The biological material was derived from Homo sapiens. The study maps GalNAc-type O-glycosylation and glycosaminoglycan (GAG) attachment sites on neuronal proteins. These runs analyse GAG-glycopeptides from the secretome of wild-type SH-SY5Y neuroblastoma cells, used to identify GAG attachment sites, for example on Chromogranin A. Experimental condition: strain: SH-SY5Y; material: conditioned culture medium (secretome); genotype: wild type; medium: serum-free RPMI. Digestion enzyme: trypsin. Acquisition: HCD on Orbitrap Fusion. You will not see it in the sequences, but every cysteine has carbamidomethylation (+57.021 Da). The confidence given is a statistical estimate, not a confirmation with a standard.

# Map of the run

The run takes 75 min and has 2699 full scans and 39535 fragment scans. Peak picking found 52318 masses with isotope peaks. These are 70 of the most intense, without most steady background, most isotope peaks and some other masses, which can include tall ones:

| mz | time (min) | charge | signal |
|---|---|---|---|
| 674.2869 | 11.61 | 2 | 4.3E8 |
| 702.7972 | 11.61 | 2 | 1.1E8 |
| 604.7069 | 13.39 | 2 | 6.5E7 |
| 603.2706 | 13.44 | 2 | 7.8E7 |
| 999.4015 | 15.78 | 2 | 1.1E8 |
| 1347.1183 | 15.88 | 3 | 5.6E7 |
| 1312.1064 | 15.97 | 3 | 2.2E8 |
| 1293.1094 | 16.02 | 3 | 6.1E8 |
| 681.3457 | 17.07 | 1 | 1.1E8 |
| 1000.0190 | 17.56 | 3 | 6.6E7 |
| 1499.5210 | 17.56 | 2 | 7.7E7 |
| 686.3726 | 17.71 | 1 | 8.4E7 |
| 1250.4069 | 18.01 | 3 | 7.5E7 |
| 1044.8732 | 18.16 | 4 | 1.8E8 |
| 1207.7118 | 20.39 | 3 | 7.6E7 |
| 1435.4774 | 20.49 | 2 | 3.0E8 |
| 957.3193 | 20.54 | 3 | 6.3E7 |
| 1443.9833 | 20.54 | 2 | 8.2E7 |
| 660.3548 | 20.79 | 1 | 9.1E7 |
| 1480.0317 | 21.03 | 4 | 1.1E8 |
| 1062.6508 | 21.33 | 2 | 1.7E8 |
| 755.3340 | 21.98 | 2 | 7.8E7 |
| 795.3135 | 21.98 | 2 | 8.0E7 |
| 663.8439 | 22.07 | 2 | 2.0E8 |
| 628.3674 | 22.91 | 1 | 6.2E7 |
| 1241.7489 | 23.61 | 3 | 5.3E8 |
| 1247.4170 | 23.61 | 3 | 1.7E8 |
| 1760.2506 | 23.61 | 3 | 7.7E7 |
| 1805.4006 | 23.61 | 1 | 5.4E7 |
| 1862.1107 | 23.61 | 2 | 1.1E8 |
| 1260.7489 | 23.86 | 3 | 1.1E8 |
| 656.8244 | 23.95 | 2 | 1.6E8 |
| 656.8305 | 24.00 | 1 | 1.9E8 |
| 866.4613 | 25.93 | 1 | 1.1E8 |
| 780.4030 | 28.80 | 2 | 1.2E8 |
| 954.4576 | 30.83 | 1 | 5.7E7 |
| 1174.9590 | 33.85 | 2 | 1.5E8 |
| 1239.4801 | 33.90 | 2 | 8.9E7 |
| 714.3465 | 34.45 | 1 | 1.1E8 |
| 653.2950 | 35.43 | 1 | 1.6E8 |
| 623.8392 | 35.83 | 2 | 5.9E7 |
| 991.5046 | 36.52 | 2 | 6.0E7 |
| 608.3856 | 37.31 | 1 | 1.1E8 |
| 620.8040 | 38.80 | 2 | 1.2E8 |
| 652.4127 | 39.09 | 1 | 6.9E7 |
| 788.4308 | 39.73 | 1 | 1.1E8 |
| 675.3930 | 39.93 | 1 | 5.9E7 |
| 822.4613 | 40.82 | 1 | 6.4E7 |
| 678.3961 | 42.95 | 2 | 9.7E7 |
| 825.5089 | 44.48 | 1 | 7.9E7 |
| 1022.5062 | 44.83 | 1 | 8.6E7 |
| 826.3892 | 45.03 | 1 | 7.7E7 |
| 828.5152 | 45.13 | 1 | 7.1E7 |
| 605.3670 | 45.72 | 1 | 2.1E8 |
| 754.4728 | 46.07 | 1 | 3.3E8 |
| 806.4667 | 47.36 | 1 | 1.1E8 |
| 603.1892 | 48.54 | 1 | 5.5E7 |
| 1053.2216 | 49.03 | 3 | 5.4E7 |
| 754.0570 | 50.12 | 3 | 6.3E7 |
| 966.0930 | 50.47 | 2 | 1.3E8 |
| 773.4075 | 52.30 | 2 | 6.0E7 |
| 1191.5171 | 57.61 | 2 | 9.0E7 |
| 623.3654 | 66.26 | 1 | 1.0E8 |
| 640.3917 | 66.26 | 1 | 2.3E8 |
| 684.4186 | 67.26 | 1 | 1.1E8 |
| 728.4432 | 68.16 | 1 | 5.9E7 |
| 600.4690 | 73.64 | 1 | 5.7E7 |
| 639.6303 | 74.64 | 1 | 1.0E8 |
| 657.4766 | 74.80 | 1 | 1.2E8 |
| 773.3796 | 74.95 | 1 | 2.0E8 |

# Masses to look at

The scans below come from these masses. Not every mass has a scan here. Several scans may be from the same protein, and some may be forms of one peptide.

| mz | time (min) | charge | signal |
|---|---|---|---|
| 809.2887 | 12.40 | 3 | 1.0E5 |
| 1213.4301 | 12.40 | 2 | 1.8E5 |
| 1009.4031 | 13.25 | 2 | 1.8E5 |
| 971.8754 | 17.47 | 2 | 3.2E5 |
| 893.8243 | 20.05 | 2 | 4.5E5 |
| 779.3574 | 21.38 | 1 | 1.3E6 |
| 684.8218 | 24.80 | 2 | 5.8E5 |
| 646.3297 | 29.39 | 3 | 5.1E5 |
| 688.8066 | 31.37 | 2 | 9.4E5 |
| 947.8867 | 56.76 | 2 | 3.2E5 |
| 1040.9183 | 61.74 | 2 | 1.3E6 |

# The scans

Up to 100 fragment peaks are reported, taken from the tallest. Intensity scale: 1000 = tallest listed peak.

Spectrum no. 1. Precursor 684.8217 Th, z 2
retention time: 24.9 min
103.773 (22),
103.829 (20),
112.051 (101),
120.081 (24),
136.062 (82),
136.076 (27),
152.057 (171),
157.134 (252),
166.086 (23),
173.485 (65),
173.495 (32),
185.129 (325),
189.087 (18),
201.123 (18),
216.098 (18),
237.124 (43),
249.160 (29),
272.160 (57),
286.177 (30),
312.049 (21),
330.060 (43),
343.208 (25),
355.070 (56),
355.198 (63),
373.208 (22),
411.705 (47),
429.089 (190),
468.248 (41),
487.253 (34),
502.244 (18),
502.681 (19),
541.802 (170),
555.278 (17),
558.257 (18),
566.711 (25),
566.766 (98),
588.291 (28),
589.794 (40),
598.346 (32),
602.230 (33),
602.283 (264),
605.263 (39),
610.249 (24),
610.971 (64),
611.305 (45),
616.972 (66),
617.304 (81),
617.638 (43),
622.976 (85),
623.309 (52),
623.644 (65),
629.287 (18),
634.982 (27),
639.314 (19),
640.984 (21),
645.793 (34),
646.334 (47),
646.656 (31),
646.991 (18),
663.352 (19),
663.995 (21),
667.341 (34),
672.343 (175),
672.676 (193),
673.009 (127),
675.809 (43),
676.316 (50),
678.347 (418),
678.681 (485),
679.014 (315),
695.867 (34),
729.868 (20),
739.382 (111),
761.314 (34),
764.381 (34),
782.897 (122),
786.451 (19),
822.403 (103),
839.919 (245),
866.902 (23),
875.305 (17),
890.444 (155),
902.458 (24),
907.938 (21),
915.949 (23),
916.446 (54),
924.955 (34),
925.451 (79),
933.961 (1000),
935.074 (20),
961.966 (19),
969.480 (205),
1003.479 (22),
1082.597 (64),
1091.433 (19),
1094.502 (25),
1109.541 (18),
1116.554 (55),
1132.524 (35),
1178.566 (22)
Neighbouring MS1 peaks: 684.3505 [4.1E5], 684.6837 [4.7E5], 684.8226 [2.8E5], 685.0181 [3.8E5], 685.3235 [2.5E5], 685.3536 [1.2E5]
Rank 1: VCHAHPTLSEAF
Estimated confidence: 0.70
Lower-ranked matches: something unlisted (confidence 0.30)
Fragment assignments: F immonium 120.081; y1 166.086; y2 237.124; b9^2 502.244; y10^2 555.278; b10^2 566.766; b11^2 602.283; b5 605.263; parent-17^2 676.316; y7 764.381; b8 916.446; b9 1003.479; y10 1109.541; b10 1132.524

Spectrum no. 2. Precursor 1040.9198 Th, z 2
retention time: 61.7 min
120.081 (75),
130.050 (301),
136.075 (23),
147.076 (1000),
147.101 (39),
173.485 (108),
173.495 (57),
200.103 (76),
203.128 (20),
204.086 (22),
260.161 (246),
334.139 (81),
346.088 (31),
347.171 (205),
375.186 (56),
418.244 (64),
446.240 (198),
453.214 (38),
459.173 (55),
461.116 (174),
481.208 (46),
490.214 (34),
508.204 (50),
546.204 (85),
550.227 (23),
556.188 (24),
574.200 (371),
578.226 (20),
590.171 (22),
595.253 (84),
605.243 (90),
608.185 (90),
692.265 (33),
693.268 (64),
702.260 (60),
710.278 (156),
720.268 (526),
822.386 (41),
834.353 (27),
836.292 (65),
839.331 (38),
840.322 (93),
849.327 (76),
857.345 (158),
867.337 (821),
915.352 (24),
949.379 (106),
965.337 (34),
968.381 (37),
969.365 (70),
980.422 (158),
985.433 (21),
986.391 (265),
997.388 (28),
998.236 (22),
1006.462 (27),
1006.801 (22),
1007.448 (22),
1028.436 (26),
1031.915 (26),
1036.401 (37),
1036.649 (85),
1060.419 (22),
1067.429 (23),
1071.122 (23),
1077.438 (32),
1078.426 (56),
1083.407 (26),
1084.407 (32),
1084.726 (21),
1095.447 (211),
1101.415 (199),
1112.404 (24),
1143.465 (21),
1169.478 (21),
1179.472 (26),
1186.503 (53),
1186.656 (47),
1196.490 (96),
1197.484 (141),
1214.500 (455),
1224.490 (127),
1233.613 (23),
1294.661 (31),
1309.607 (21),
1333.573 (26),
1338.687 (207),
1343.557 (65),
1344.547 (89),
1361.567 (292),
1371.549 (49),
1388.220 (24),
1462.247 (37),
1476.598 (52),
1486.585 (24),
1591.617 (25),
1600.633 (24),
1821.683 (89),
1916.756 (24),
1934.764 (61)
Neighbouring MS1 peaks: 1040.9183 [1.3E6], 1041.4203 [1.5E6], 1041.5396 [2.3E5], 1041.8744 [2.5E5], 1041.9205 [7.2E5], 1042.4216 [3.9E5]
Rank 1: ADFFNDFEDLFDDDDIQ
Estimated confidence: 0.99
Lower-ranked matches: -
Fragment assignments: F immonium 120.081; y1-17 130.050; y1 147.076; y2 260.161; b3 334.139; int. DDD 346.088; y3 375.186; a4 453.214; int. DDDI 459.173; int. DDDD 461.116; b4 481.208; y4 490.214; b5-17 578.226; b5 595.253; y5 605.243; b6-18 692.265; y6-18 702.260; b6 710.278; y6 720.268; b7-18 839.331; b7-17 840.322; y7-18 849.327; b7 857.345; y7 867.337; b8-18 968.381; b8-17 969.365; y8 980.422; b8 986.391; parent-18^2 1031.915; y9-18 1077.438; y9-17 1078.426; b9-18 1083.407; b9-18+i 1084.407; y9 1095.447; b9 1101.415; a10 1186.503; b10-18 1196.490; b10-17 1197.484; b10 1214.500; y10 1224.490; a11 1333.573; b11-18 1343.557; b11-17 1344.547; b11 1361.567; y11 1371.549; b12 1476.598; y12 1486.585; b13 1591.617; y13 1600.633; b15 1821.683; b16-18 1916.756; b16 1934.764

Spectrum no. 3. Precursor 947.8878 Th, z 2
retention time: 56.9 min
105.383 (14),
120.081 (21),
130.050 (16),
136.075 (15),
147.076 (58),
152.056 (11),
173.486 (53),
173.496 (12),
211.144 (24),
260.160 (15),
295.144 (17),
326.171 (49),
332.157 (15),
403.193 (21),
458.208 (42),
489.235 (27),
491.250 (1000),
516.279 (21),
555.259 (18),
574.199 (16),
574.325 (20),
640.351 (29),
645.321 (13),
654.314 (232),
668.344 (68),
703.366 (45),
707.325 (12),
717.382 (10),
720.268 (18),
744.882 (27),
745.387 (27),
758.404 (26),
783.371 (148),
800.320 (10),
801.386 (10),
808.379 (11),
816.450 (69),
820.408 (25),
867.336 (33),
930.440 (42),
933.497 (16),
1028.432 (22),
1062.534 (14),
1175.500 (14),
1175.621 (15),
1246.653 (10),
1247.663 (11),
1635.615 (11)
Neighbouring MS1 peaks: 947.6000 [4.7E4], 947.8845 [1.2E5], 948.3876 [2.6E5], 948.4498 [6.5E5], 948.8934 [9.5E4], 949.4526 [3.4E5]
Against scan 2, this peptide measures about 186.06 Da lighter. Recurring here: scan 2's y1, y2, y6 and y7. Moved by the same mass: that scan's b4 to 295.144 (b2 here), b8 to 800.320 (b6 here), b10 to 1028.432 (b8 here), b11 to 1175.500 (b9 here), b15 to 1635.615 (b13 here).
Rank 1: FFNDFEDLFDDDDIQ
Estimated confidence: 0.90
Lower-ranked matches: -
Fragment assignments: F immonium 120.081; y1-17 130.050; y1 147.076; y2 260.160; b2 295.144; y6 720.268; b6 800.320; y7 867.336; b8 1028.432; b9 1175.500; b13 1635.615

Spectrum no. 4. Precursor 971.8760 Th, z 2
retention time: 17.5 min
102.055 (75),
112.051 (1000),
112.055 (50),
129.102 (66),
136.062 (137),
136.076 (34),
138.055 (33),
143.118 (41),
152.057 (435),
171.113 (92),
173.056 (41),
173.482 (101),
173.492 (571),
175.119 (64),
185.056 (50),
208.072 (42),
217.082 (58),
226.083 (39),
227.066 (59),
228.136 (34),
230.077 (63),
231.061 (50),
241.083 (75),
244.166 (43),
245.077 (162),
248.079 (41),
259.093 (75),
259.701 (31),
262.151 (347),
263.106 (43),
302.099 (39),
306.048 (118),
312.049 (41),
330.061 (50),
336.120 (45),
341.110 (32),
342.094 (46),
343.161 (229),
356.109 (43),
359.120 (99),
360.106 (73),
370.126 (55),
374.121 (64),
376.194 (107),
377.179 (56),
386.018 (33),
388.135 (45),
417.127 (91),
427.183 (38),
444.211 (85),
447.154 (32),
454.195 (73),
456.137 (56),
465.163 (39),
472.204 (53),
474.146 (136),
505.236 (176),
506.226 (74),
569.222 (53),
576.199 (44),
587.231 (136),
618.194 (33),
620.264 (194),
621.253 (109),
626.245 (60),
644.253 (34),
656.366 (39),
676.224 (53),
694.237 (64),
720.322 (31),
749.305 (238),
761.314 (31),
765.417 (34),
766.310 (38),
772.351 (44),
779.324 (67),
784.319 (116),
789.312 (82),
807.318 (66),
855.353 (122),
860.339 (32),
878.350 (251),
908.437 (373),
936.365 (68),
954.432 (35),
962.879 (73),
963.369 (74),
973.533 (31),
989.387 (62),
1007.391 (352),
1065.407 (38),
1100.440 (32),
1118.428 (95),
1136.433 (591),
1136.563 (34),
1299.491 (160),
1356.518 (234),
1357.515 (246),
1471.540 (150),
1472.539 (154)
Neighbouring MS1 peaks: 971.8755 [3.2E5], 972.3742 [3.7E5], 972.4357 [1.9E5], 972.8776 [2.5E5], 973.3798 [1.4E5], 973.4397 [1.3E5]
Rank 1: LGGDEDGYEEEEDENSR
Estimated confidence: 0.99
Lower-ranked matches: -
Fragment assignments: E immonium 102.055; Y immonium 136.076; a2 143.118; b2 171.113; y1 175.119; b3 228.136; int. GGD 230.077; y2 262.151; int. GDE 302.099; int. DGY 336.120; int. DEN-18 341.110; int. DED-18 342.094; b4 343.161; int. EED-18 356.109; int. DEN 359.120; int. DED 360.106; int. EEE-18 370.126; int. EED 374.121; y3 376.194; int. EEE 388.135; int. GDED 417.127; a5 444.211; b5-18 454.195; int. EDGY 465.163; b5 472.204; y4 505.236; b6-18 569.222; b6 587.231; y5 620.264; b7-18 626.245; b7 644.253; y6 749.305; a8 779.324; b8-18 789.312; b8 807.318; y7-18 860.339; y7 878.350; b9 936.365; parent-17^2 963.369; y8-18 989.387; y8 1007.391; b10 1065.407; y9-18 1118.428; y9 1136.433; y10 1299.491; y11 1356.518; y11+i 1357.515; y12 1471.540; y12+i 1472.539

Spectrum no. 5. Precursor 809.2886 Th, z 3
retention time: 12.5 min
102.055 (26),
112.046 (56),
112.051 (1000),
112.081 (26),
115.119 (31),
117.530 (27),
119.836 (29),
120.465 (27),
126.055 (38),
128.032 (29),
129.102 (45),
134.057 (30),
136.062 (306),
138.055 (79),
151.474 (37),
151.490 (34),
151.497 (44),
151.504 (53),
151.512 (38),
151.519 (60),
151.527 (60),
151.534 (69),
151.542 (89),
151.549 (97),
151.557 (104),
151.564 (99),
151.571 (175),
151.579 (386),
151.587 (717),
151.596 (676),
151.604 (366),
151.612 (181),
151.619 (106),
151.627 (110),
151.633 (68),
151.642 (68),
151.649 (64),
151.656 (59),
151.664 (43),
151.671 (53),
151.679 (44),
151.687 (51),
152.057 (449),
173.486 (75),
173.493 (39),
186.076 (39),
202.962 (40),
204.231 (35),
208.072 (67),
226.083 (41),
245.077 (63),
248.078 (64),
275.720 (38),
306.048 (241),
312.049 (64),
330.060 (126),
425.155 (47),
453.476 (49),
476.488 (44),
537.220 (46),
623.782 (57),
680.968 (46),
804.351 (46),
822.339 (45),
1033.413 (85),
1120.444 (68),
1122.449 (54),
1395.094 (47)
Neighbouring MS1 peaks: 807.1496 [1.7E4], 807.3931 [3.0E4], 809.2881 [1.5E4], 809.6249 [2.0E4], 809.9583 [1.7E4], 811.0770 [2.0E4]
Rank 1: EDDEEEEDEDASGGDQDQEER
Estimated confidence: 0.60
Lower-ranked matches: something unlisted (confidence 0.40)
Fragment assignments: a1 102.055; b2 245.077; y6 804.351; y9 1033.413; y10 1120.444

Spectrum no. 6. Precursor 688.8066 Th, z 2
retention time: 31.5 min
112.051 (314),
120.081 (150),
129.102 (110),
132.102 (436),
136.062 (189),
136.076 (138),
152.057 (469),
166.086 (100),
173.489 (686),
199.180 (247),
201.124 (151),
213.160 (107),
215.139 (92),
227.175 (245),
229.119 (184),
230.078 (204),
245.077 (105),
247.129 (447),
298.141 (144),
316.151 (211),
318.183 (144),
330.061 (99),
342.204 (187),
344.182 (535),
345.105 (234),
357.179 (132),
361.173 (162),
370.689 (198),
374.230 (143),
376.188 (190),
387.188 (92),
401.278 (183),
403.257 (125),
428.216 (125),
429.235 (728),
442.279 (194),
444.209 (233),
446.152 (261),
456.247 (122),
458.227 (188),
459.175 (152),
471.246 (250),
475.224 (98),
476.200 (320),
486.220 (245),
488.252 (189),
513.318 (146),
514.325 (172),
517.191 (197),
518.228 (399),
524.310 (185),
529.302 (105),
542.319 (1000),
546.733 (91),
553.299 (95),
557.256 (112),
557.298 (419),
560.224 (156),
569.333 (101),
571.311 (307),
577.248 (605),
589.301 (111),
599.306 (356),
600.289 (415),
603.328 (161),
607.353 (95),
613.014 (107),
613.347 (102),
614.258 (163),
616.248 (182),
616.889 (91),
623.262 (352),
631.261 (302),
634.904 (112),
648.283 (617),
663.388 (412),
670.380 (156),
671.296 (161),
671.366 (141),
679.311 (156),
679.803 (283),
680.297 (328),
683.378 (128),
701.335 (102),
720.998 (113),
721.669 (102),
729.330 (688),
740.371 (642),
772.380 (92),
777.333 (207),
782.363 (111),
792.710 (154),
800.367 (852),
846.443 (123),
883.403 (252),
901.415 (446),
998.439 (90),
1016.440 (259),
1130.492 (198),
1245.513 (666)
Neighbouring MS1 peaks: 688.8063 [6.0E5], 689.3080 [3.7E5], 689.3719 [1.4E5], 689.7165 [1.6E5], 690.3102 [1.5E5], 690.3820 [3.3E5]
Rank 1: LLDEEEATDNDL
Estimated confidence: 0.99
Lower-ranked matches: -
Fragment assignments: y1 132.102; a2 199.180; b2 227.175; y2-18 229.119; y2 247.129; b3 342.204; int. DND 345.105; y3 361.173; int. TDND 446.152; y4-17 459.175; b4 471.246; y4 476.200; y5-17 560.224; y5 577.248; b5 600.289; y6-17 631.261; y6 648.283; parent-18^2 679.803; parent-17^2 680.297; a6 701.335; b6 729.330; y7 777.333; b7-18 782.363; b7 800.367; b8-18 883.403; b8 901.415; b9-18 998.439; b9 1016.440; b10 1130.492; b11 1245.513

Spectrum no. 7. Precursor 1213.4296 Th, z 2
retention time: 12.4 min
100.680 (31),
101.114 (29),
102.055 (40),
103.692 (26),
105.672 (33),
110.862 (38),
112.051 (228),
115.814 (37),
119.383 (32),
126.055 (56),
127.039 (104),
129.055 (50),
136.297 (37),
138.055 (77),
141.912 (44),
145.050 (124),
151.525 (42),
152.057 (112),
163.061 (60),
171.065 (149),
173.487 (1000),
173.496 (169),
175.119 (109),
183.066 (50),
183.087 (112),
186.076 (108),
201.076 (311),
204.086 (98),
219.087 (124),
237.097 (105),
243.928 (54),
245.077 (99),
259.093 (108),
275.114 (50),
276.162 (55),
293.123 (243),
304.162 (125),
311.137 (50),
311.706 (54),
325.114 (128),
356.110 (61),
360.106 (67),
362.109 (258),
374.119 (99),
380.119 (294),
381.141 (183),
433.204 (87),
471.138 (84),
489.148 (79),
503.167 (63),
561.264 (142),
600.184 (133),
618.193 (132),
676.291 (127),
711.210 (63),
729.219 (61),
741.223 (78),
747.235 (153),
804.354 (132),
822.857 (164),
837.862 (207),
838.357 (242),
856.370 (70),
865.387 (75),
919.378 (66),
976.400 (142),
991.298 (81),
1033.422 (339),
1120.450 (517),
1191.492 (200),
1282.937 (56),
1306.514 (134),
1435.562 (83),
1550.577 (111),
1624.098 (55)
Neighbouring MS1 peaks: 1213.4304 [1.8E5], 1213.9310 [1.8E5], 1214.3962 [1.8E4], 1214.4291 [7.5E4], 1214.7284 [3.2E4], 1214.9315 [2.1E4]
Rank 1: EDDEEEEDEDASGGDQDQEER
Estimated confidence: 0.99
Lower-ranked matches: -
Fragment assignments: a1 102.055; y1 175.119; b2 245.077; y2 304.162; int. DEE-18 356.110; b3 360.106; int. DEE 374.119; y3 433.204; b4-18 471.138; b4 489.148; int. DEEE 503.167; y4 561.264; b5-18 600.184; b5 618.193; y5 676.291; b6-18 729.219; b6 747.235; y6 804.354; y7 919.378; y8 976.400; b8 991.298; y9 1033.422; y10 1120.450; y11 1191.492; y12 1306.514; y13 1435.562; y14 1550.577

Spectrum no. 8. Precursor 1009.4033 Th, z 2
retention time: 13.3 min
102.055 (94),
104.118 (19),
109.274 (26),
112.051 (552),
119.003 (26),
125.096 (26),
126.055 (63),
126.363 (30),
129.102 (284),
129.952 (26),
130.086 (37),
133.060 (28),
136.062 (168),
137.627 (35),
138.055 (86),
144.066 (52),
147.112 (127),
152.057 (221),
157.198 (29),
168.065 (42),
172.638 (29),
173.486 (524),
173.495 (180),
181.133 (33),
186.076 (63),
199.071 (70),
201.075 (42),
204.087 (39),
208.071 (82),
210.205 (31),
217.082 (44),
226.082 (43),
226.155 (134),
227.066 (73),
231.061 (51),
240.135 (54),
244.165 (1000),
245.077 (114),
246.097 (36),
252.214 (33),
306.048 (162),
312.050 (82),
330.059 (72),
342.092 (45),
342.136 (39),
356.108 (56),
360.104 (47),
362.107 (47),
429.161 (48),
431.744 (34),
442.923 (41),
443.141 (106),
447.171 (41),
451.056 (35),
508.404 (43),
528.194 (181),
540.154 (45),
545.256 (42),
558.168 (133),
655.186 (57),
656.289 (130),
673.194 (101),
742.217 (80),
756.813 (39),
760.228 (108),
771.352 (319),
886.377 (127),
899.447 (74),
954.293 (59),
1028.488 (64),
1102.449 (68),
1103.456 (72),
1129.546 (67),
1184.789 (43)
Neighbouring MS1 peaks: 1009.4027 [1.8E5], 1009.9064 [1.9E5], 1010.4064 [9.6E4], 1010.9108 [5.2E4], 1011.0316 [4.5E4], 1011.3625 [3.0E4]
Rank 1: (-17.03)-QSEDDDSETEKPEADDPK
Estimated confidence: 0.99
Lower-ranked matches: -
Fragment assignments: E immonium 102.055; y1-18 129.102; y1-17 130.086; y1 147.112; b2 199.071; y2-18 226.155; y2 244.165; int. EDD-18 342.092; int. EDD 360.104; b4 443.141; int. SETE 447.171; int. PEADD 528.194; b5-18 540.154; y5 545.256; b5 558.168; b6-18 655.186; y6-18 656.289; b6 673.194; b7-18 742.217; b7 760.228; y7 771.352; y8 899.447; y9 1028.488; y10 1129.546

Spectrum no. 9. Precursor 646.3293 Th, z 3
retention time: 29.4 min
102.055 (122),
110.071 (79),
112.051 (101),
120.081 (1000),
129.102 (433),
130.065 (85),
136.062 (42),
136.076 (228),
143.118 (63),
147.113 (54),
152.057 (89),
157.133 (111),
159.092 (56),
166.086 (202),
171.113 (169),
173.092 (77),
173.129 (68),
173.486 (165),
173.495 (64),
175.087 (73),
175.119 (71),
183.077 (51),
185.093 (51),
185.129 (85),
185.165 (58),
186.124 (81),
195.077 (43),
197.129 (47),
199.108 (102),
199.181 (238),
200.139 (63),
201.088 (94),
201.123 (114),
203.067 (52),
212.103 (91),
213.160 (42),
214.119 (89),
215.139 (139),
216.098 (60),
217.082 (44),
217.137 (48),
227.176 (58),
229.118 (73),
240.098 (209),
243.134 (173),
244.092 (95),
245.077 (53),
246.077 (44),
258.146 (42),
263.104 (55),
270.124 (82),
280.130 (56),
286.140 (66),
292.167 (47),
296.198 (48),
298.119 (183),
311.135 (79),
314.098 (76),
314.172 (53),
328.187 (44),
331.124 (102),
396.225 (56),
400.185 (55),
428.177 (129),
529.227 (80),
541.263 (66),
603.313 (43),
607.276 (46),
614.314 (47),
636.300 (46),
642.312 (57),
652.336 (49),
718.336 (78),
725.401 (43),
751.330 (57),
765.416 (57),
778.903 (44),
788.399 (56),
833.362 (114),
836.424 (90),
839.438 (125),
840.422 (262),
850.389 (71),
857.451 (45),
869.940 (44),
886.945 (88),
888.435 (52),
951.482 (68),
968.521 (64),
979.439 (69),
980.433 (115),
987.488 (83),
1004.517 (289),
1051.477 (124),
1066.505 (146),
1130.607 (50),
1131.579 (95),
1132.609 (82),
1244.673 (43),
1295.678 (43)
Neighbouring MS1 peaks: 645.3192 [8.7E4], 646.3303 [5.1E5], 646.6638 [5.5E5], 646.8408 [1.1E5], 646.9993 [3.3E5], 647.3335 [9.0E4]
Rank 1: TPSNELYKPLRAEGTNF
Estimated confidence: 0.99
Lower-ranked matches: -
Fragment assignments: E immonium 102.055; F immonium 120.081; Y immonium 136.076; y1 166.086; a2 171.113; b2 199.108; a3 258.146; y2-17 263.104; y2 280.130; b3 286.140; int. SNE 331.124; b4 400.185; int. PSNE 428.177; b5 529.227; int. PSNEL 541.263; a6 614.314; b6 642.312; b14^2 778.903; y15^2 869.940; y9-17 987.488; y9 1004.517; y10 1132.609; y11 1295.678

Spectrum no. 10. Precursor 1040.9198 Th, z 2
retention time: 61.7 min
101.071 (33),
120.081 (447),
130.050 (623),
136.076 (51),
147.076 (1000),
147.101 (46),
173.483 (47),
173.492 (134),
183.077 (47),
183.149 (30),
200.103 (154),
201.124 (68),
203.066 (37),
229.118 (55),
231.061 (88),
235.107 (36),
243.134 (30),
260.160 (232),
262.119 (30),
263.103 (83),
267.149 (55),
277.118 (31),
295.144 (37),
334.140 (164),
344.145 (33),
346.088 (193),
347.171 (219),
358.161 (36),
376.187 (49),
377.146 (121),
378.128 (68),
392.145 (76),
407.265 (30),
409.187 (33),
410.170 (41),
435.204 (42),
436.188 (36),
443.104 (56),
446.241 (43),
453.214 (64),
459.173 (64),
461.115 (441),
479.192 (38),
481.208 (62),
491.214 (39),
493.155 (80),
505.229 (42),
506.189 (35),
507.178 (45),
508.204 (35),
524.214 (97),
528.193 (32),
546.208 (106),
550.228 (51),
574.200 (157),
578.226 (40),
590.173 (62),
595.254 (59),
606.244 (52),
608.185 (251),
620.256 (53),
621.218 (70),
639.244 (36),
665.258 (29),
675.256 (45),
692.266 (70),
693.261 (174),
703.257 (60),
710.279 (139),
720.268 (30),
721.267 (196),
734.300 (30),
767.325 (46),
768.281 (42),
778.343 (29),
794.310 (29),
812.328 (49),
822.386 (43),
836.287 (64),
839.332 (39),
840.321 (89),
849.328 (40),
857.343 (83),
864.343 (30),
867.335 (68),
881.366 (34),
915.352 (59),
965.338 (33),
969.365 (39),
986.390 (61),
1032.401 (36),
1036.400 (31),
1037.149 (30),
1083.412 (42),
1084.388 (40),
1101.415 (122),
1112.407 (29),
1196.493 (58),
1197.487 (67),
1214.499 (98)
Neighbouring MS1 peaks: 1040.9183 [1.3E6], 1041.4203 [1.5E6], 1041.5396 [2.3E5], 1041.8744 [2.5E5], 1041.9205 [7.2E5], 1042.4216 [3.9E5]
The same precursor as scan 2 and at about the same time. Shared peaks include scan 2's b7, b8, b9, b10, y1, y2, y6 and y7.
Rank 1: ADFFNDFEDLFDDDDIQ
Estimated confidence: 0.99
Lower-ranked matches: -
Fragment assignments: Q immonium 101.071; F immonium 120.081; y1-17 130.050; y1 147.076; int. DL-28 201.124; int. DD-28 203.066; int. DL 229.118; int. DD 231.061; int. DF-28 235.107; y2-17 243.134; y2 260.160; int. FN 262.119; int. DF 263.103; int. FF-28 267.149; int. FE 277.118; int. FF 295.144; b3 334.140; int. DDI 344.145; int. DDD 346.088; y3-17 358.161; int. DLF 376.187; int. FND 377.146; int. FDD 378.128; int. DFE 392.145; int. FFN 409.187; int. DFF 410.170; a4 453.214; int. DDDI 459.173; int. DDDD 461.115; b4 481.208; int. DLFD 491.214; int. FDDD 493.155; int. FEDL 505.229; int. NDFE 506.189; int. DFFN 524.214; b5-17 578.226; b5 595.254; b6-18 692.266; b6 710.279; y6 720.268; b7-18 839.332; b7-17 840.321; y7-18 849.328; b7 857.343; y7 867.335; b8-17 969.365; b8 986.390; parent-17^2 1032.401; b9-18 1083.412; b9-17 1084.388; b9 1101.415; b10-18 1196.493; b10-18+i 1197.487; b10 1214.499

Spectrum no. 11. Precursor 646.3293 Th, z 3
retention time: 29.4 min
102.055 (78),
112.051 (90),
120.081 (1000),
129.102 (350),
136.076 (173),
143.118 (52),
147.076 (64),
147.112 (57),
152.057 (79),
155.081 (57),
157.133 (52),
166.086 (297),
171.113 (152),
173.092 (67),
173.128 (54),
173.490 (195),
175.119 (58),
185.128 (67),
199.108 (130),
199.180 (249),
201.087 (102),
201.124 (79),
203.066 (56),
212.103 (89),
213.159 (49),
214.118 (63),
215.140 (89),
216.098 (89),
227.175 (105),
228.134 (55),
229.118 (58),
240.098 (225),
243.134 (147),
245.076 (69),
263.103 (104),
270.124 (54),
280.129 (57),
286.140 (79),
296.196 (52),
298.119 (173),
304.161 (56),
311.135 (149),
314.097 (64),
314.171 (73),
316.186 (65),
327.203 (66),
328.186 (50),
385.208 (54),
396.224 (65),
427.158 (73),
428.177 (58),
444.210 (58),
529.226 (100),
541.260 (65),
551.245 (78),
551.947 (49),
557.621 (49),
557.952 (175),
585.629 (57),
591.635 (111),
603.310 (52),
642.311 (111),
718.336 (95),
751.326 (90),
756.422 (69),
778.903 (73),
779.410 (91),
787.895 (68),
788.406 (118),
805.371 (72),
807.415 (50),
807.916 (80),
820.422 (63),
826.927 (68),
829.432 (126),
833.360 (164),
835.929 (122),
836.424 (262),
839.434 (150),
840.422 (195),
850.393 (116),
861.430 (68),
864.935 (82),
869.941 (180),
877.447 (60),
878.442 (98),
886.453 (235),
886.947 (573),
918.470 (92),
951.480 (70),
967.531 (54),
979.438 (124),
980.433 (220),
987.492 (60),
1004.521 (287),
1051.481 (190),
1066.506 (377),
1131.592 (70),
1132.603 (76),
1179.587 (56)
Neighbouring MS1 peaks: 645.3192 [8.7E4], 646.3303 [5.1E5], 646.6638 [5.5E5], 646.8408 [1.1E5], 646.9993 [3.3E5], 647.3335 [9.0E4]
The same precursor as scan 9 and at about the same time. Recurring here: scan 9's b5, b6, b14^2, y1, y2, y9, y10 and y15^2.
Rank 1: TPSNELYKPLRAEGTNF
Estimated confidence: 0.99
Lower-ranked matches: -
Fragment assignments: E immonium 102.055; F immonium 120.081; Y immonium 136.076; y1 166.086; a2 171.113; b2 199.108; y2-17 263.103; y2 280.129; b3 286.140; int. PSNE 428.177; int. SNEL 444.210; b5 529.226; int. PSNEL 541.260; b6 642.311; b14^2 778.903; b14^2+i 779.410; b7 805.371; b15-18^2 820.422; b15^2 829.432; y15-17^2 861.430; y15^2 869.941; b16-18^2 877.447; b16^2 886.453; y16^2 918.470; y9-17 987.492; y9 1004.521; y10 1132.603

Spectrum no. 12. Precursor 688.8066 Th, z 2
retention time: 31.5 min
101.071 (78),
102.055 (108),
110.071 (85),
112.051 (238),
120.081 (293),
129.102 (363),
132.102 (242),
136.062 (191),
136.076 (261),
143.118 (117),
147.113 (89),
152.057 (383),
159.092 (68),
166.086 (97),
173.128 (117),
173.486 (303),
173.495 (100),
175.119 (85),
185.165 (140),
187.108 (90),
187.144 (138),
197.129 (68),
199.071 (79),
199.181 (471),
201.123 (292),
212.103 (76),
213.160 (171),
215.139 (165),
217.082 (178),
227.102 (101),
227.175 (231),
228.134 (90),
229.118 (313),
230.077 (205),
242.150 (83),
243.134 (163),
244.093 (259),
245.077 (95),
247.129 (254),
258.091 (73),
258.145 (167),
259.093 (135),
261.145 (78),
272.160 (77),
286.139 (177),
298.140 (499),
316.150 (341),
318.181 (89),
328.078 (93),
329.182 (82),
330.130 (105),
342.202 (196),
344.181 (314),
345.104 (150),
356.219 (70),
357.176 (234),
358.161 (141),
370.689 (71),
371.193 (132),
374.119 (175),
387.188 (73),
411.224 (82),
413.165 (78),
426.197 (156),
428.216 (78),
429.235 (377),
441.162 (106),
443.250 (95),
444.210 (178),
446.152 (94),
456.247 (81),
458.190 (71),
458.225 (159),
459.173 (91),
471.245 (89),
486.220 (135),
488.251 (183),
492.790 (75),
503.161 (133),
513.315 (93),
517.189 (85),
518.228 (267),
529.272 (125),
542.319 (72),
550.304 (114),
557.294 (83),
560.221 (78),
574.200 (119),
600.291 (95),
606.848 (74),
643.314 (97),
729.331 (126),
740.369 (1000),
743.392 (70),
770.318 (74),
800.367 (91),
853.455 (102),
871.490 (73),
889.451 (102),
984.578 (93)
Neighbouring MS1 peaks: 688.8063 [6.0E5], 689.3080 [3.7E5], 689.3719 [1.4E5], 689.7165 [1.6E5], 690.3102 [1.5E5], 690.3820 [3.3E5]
Same precursor as scan 6 and at about the same time. The peaks in common include that scan's b2, b3, b4, b5, b6, b7, y1 and y2.
Rank 1: LLDEEEATDNDL
Estimated confidence: 0.95
Lower-ranked matches: -
Fragment assignments: E immonium 102.055; y1 132.102; a2 199.181; b2 227.175; y2-18 229.118; y2 247.129; b3 342.202; a4 443.250; y4-18 458.190; y4-17 459.173; b4 471.245; y5-17 560.221; b5 600.291; b6 729.331; b7 800.367

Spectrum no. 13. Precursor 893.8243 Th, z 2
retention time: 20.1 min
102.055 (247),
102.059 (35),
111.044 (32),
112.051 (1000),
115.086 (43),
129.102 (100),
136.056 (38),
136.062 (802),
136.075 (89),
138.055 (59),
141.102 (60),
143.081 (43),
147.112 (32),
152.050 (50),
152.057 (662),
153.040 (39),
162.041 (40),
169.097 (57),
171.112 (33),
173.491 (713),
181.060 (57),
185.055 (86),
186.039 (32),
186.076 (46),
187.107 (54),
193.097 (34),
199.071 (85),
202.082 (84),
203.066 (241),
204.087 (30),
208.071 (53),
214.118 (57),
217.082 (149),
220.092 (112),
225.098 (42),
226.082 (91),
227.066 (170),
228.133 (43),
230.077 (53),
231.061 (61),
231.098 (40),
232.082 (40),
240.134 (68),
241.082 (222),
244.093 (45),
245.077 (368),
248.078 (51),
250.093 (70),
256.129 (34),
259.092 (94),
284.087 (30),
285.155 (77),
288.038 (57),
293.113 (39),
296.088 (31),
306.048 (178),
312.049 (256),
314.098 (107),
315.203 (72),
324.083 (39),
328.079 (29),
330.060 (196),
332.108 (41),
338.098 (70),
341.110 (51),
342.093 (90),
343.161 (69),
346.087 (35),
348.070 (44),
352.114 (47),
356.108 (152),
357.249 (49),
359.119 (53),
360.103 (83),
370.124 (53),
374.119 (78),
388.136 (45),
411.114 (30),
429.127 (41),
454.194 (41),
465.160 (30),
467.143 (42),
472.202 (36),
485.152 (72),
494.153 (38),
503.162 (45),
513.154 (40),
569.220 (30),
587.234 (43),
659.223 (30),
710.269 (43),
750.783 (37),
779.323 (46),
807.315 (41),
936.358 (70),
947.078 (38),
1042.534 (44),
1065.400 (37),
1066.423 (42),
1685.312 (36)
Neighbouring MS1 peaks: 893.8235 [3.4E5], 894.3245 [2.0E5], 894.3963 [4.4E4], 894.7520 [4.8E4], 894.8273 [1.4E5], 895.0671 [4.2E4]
Relative to scan 4, the neutral mass is about 156.10 Da lighter. Recurring here: scan 4's b2, b3, b4, b5, b6, b8, b9 and b10. Moved by the same mass: that scan's y3 to 220.092 (y2 here).
Rank 1: LGGDEDGYEEEEDENS
Estimated confidence: 0.90
Lower-ranked matches: -
Fragment assignments: E immonium 102.055; Y immonium 136.075; b2 171.112; y2-18 202.082; y2-17 203.066; y2 220.092; b3 228.133; y3-17 332.108; b4 343.161; b5-18 454.194; b5 472.202; b6-18 569.220; b6 587.234; a8 779.323; b8 807.315; b9 936.358; b10 1065.400

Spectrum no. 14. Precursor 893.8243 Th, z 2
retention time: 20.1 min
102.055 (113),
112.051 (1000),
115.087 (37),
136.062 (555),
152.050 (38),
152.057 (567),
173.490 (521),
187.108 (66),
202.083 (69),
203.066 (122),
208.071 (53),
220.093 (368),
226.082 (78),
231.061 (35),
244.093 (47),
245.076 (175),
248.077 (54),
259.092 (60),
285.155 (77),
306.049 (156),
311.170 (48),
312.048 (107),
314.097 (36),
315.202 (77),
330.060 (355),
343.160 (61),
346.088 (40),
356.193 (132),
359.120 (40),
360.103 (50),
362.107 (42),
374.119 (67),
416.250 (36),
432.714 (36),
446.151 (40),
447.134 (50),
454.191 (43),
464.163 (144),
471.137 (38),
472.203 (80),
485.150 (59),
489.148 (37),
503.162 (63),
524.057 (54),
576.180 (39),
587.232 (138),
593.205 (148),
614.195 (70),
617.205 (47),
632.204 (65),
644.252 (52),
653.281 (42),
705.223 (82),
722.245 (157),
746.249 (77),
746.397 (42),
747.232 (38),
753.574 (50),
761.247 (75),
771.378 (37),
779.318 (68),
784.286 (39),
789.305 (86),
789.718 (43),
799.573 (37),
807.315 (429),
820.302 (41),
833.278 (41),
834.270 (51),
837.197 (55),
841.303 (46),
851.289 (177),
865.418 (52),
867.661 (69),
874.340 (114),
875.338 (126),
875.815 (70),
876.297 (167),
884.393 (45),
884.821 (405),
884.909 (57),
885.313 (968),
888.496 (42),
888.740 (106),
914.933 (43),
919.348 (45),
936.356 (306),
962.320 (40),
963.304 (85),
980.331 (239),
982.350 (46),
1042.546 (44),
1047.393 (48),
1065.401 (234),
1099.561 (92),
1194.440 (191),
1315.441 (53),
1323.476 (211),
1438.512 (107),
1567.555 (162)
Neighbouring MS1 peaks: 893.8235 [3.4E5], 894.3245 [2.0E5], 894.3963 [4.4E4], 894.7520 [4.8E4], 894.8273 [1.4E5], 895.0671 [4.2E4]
Same precursor as scan 13 and at about the same time. The peaks in common include scan 13's b4, b5, b6, b8, b9, b10 and y2.
Rank 1: LGGDEDGYEEEEDENS
Estimated confidence: 0.99
Lower-ranked matches: -
Fragment assignments: E immonium 102.055; y2-18 202.083; y2-17 203.066; y2 220.093; int. EN-18 226.082; int. EN 244.093; int. DE 245.076; int. EE 259.092; b4 343.160; int. DEN 359.120; int. DED 360.103; int. EED 374.119; y4-18 446.151; y4-17 447.134; b5-18 454.191; y4 464.163; b5 472.203; int. EEED 503.162; y5-17 576.180; b6 587.232; y5 593.205; b7 644.252; y6-17 705.223; y6 722.245; a8 779.318; b8-18 789.305; b8 807.315; y7-18 833.278; y7-17 834.270; y7 851.289; parent-18^2 884.821; parent-17^2 885.313; b9 936.356; y8-18 962.320; y8-17 963.304; y8 980.331; b10-18 1047.393; b10 1065.401; b11 1194.440; y11 1315.441; b12 1323.476; b13 1438.512; b14 1567.555

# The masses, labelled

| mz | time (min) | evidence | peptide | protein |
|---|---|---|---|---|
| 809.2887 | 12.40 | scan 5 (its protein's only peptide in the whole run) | EDDEEEEDEDASGGDQDQEER (uncertain) | RAD21, if the peptide is right (rests on one peptide) |
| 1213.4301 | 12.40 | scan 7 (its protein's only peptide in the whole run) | EDDEEEEDEDASGGDQDQEER | RAD21 (rests on one peptide) |
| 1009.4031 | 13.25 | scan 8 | (-17.03)-QSEDDDSETEKPEADDPK | SAP30BP |
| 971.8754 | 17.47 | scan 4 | LGGDEDGYEEEEDENSR | SAP30BP |
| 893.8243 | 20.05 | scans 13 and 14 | LGGDEDGYEEEEDENS | SAP30BP |
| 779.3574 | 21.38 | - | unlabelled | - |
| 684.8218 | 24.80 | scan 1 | VCHAHPTLSEAF (uncertain) | DLD, if the peptide is right |
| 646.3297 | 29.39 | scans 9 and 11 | TPSNELYKPLRAEGTNF | PDCD6IP |
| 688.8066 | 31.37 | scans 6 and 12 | LLDEEEATDNDL | PDCD6IP |
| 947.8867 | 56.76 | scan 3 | FFNDFEDLFDDDDIQ | COPS9 |
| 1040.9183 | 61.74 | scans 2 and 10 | ADFFNDFEDLFDDDDIQ | COPS9 |

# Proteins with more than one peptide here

- Scans 2, 3 and 10: 2 peptides of COP9 signalosome complex subunit 9 (COPS9, Q8WXC6). These scans cover residues 41-57 of its 57 residues.
- Scans 4, 8, 13 and 14: 3 peptides of SAP30-binding protein (SAP30BP, Q9UHR5). These scans cover residues 54-88 of its 308 residues.
- Scans 6, 9, 11 and 12: 2 peptides of Programmed cell death 6-interacting protein (PDCD6IP, Q8WUM4). These scans cover residues 457-468 and 479-495 of its 868 residues.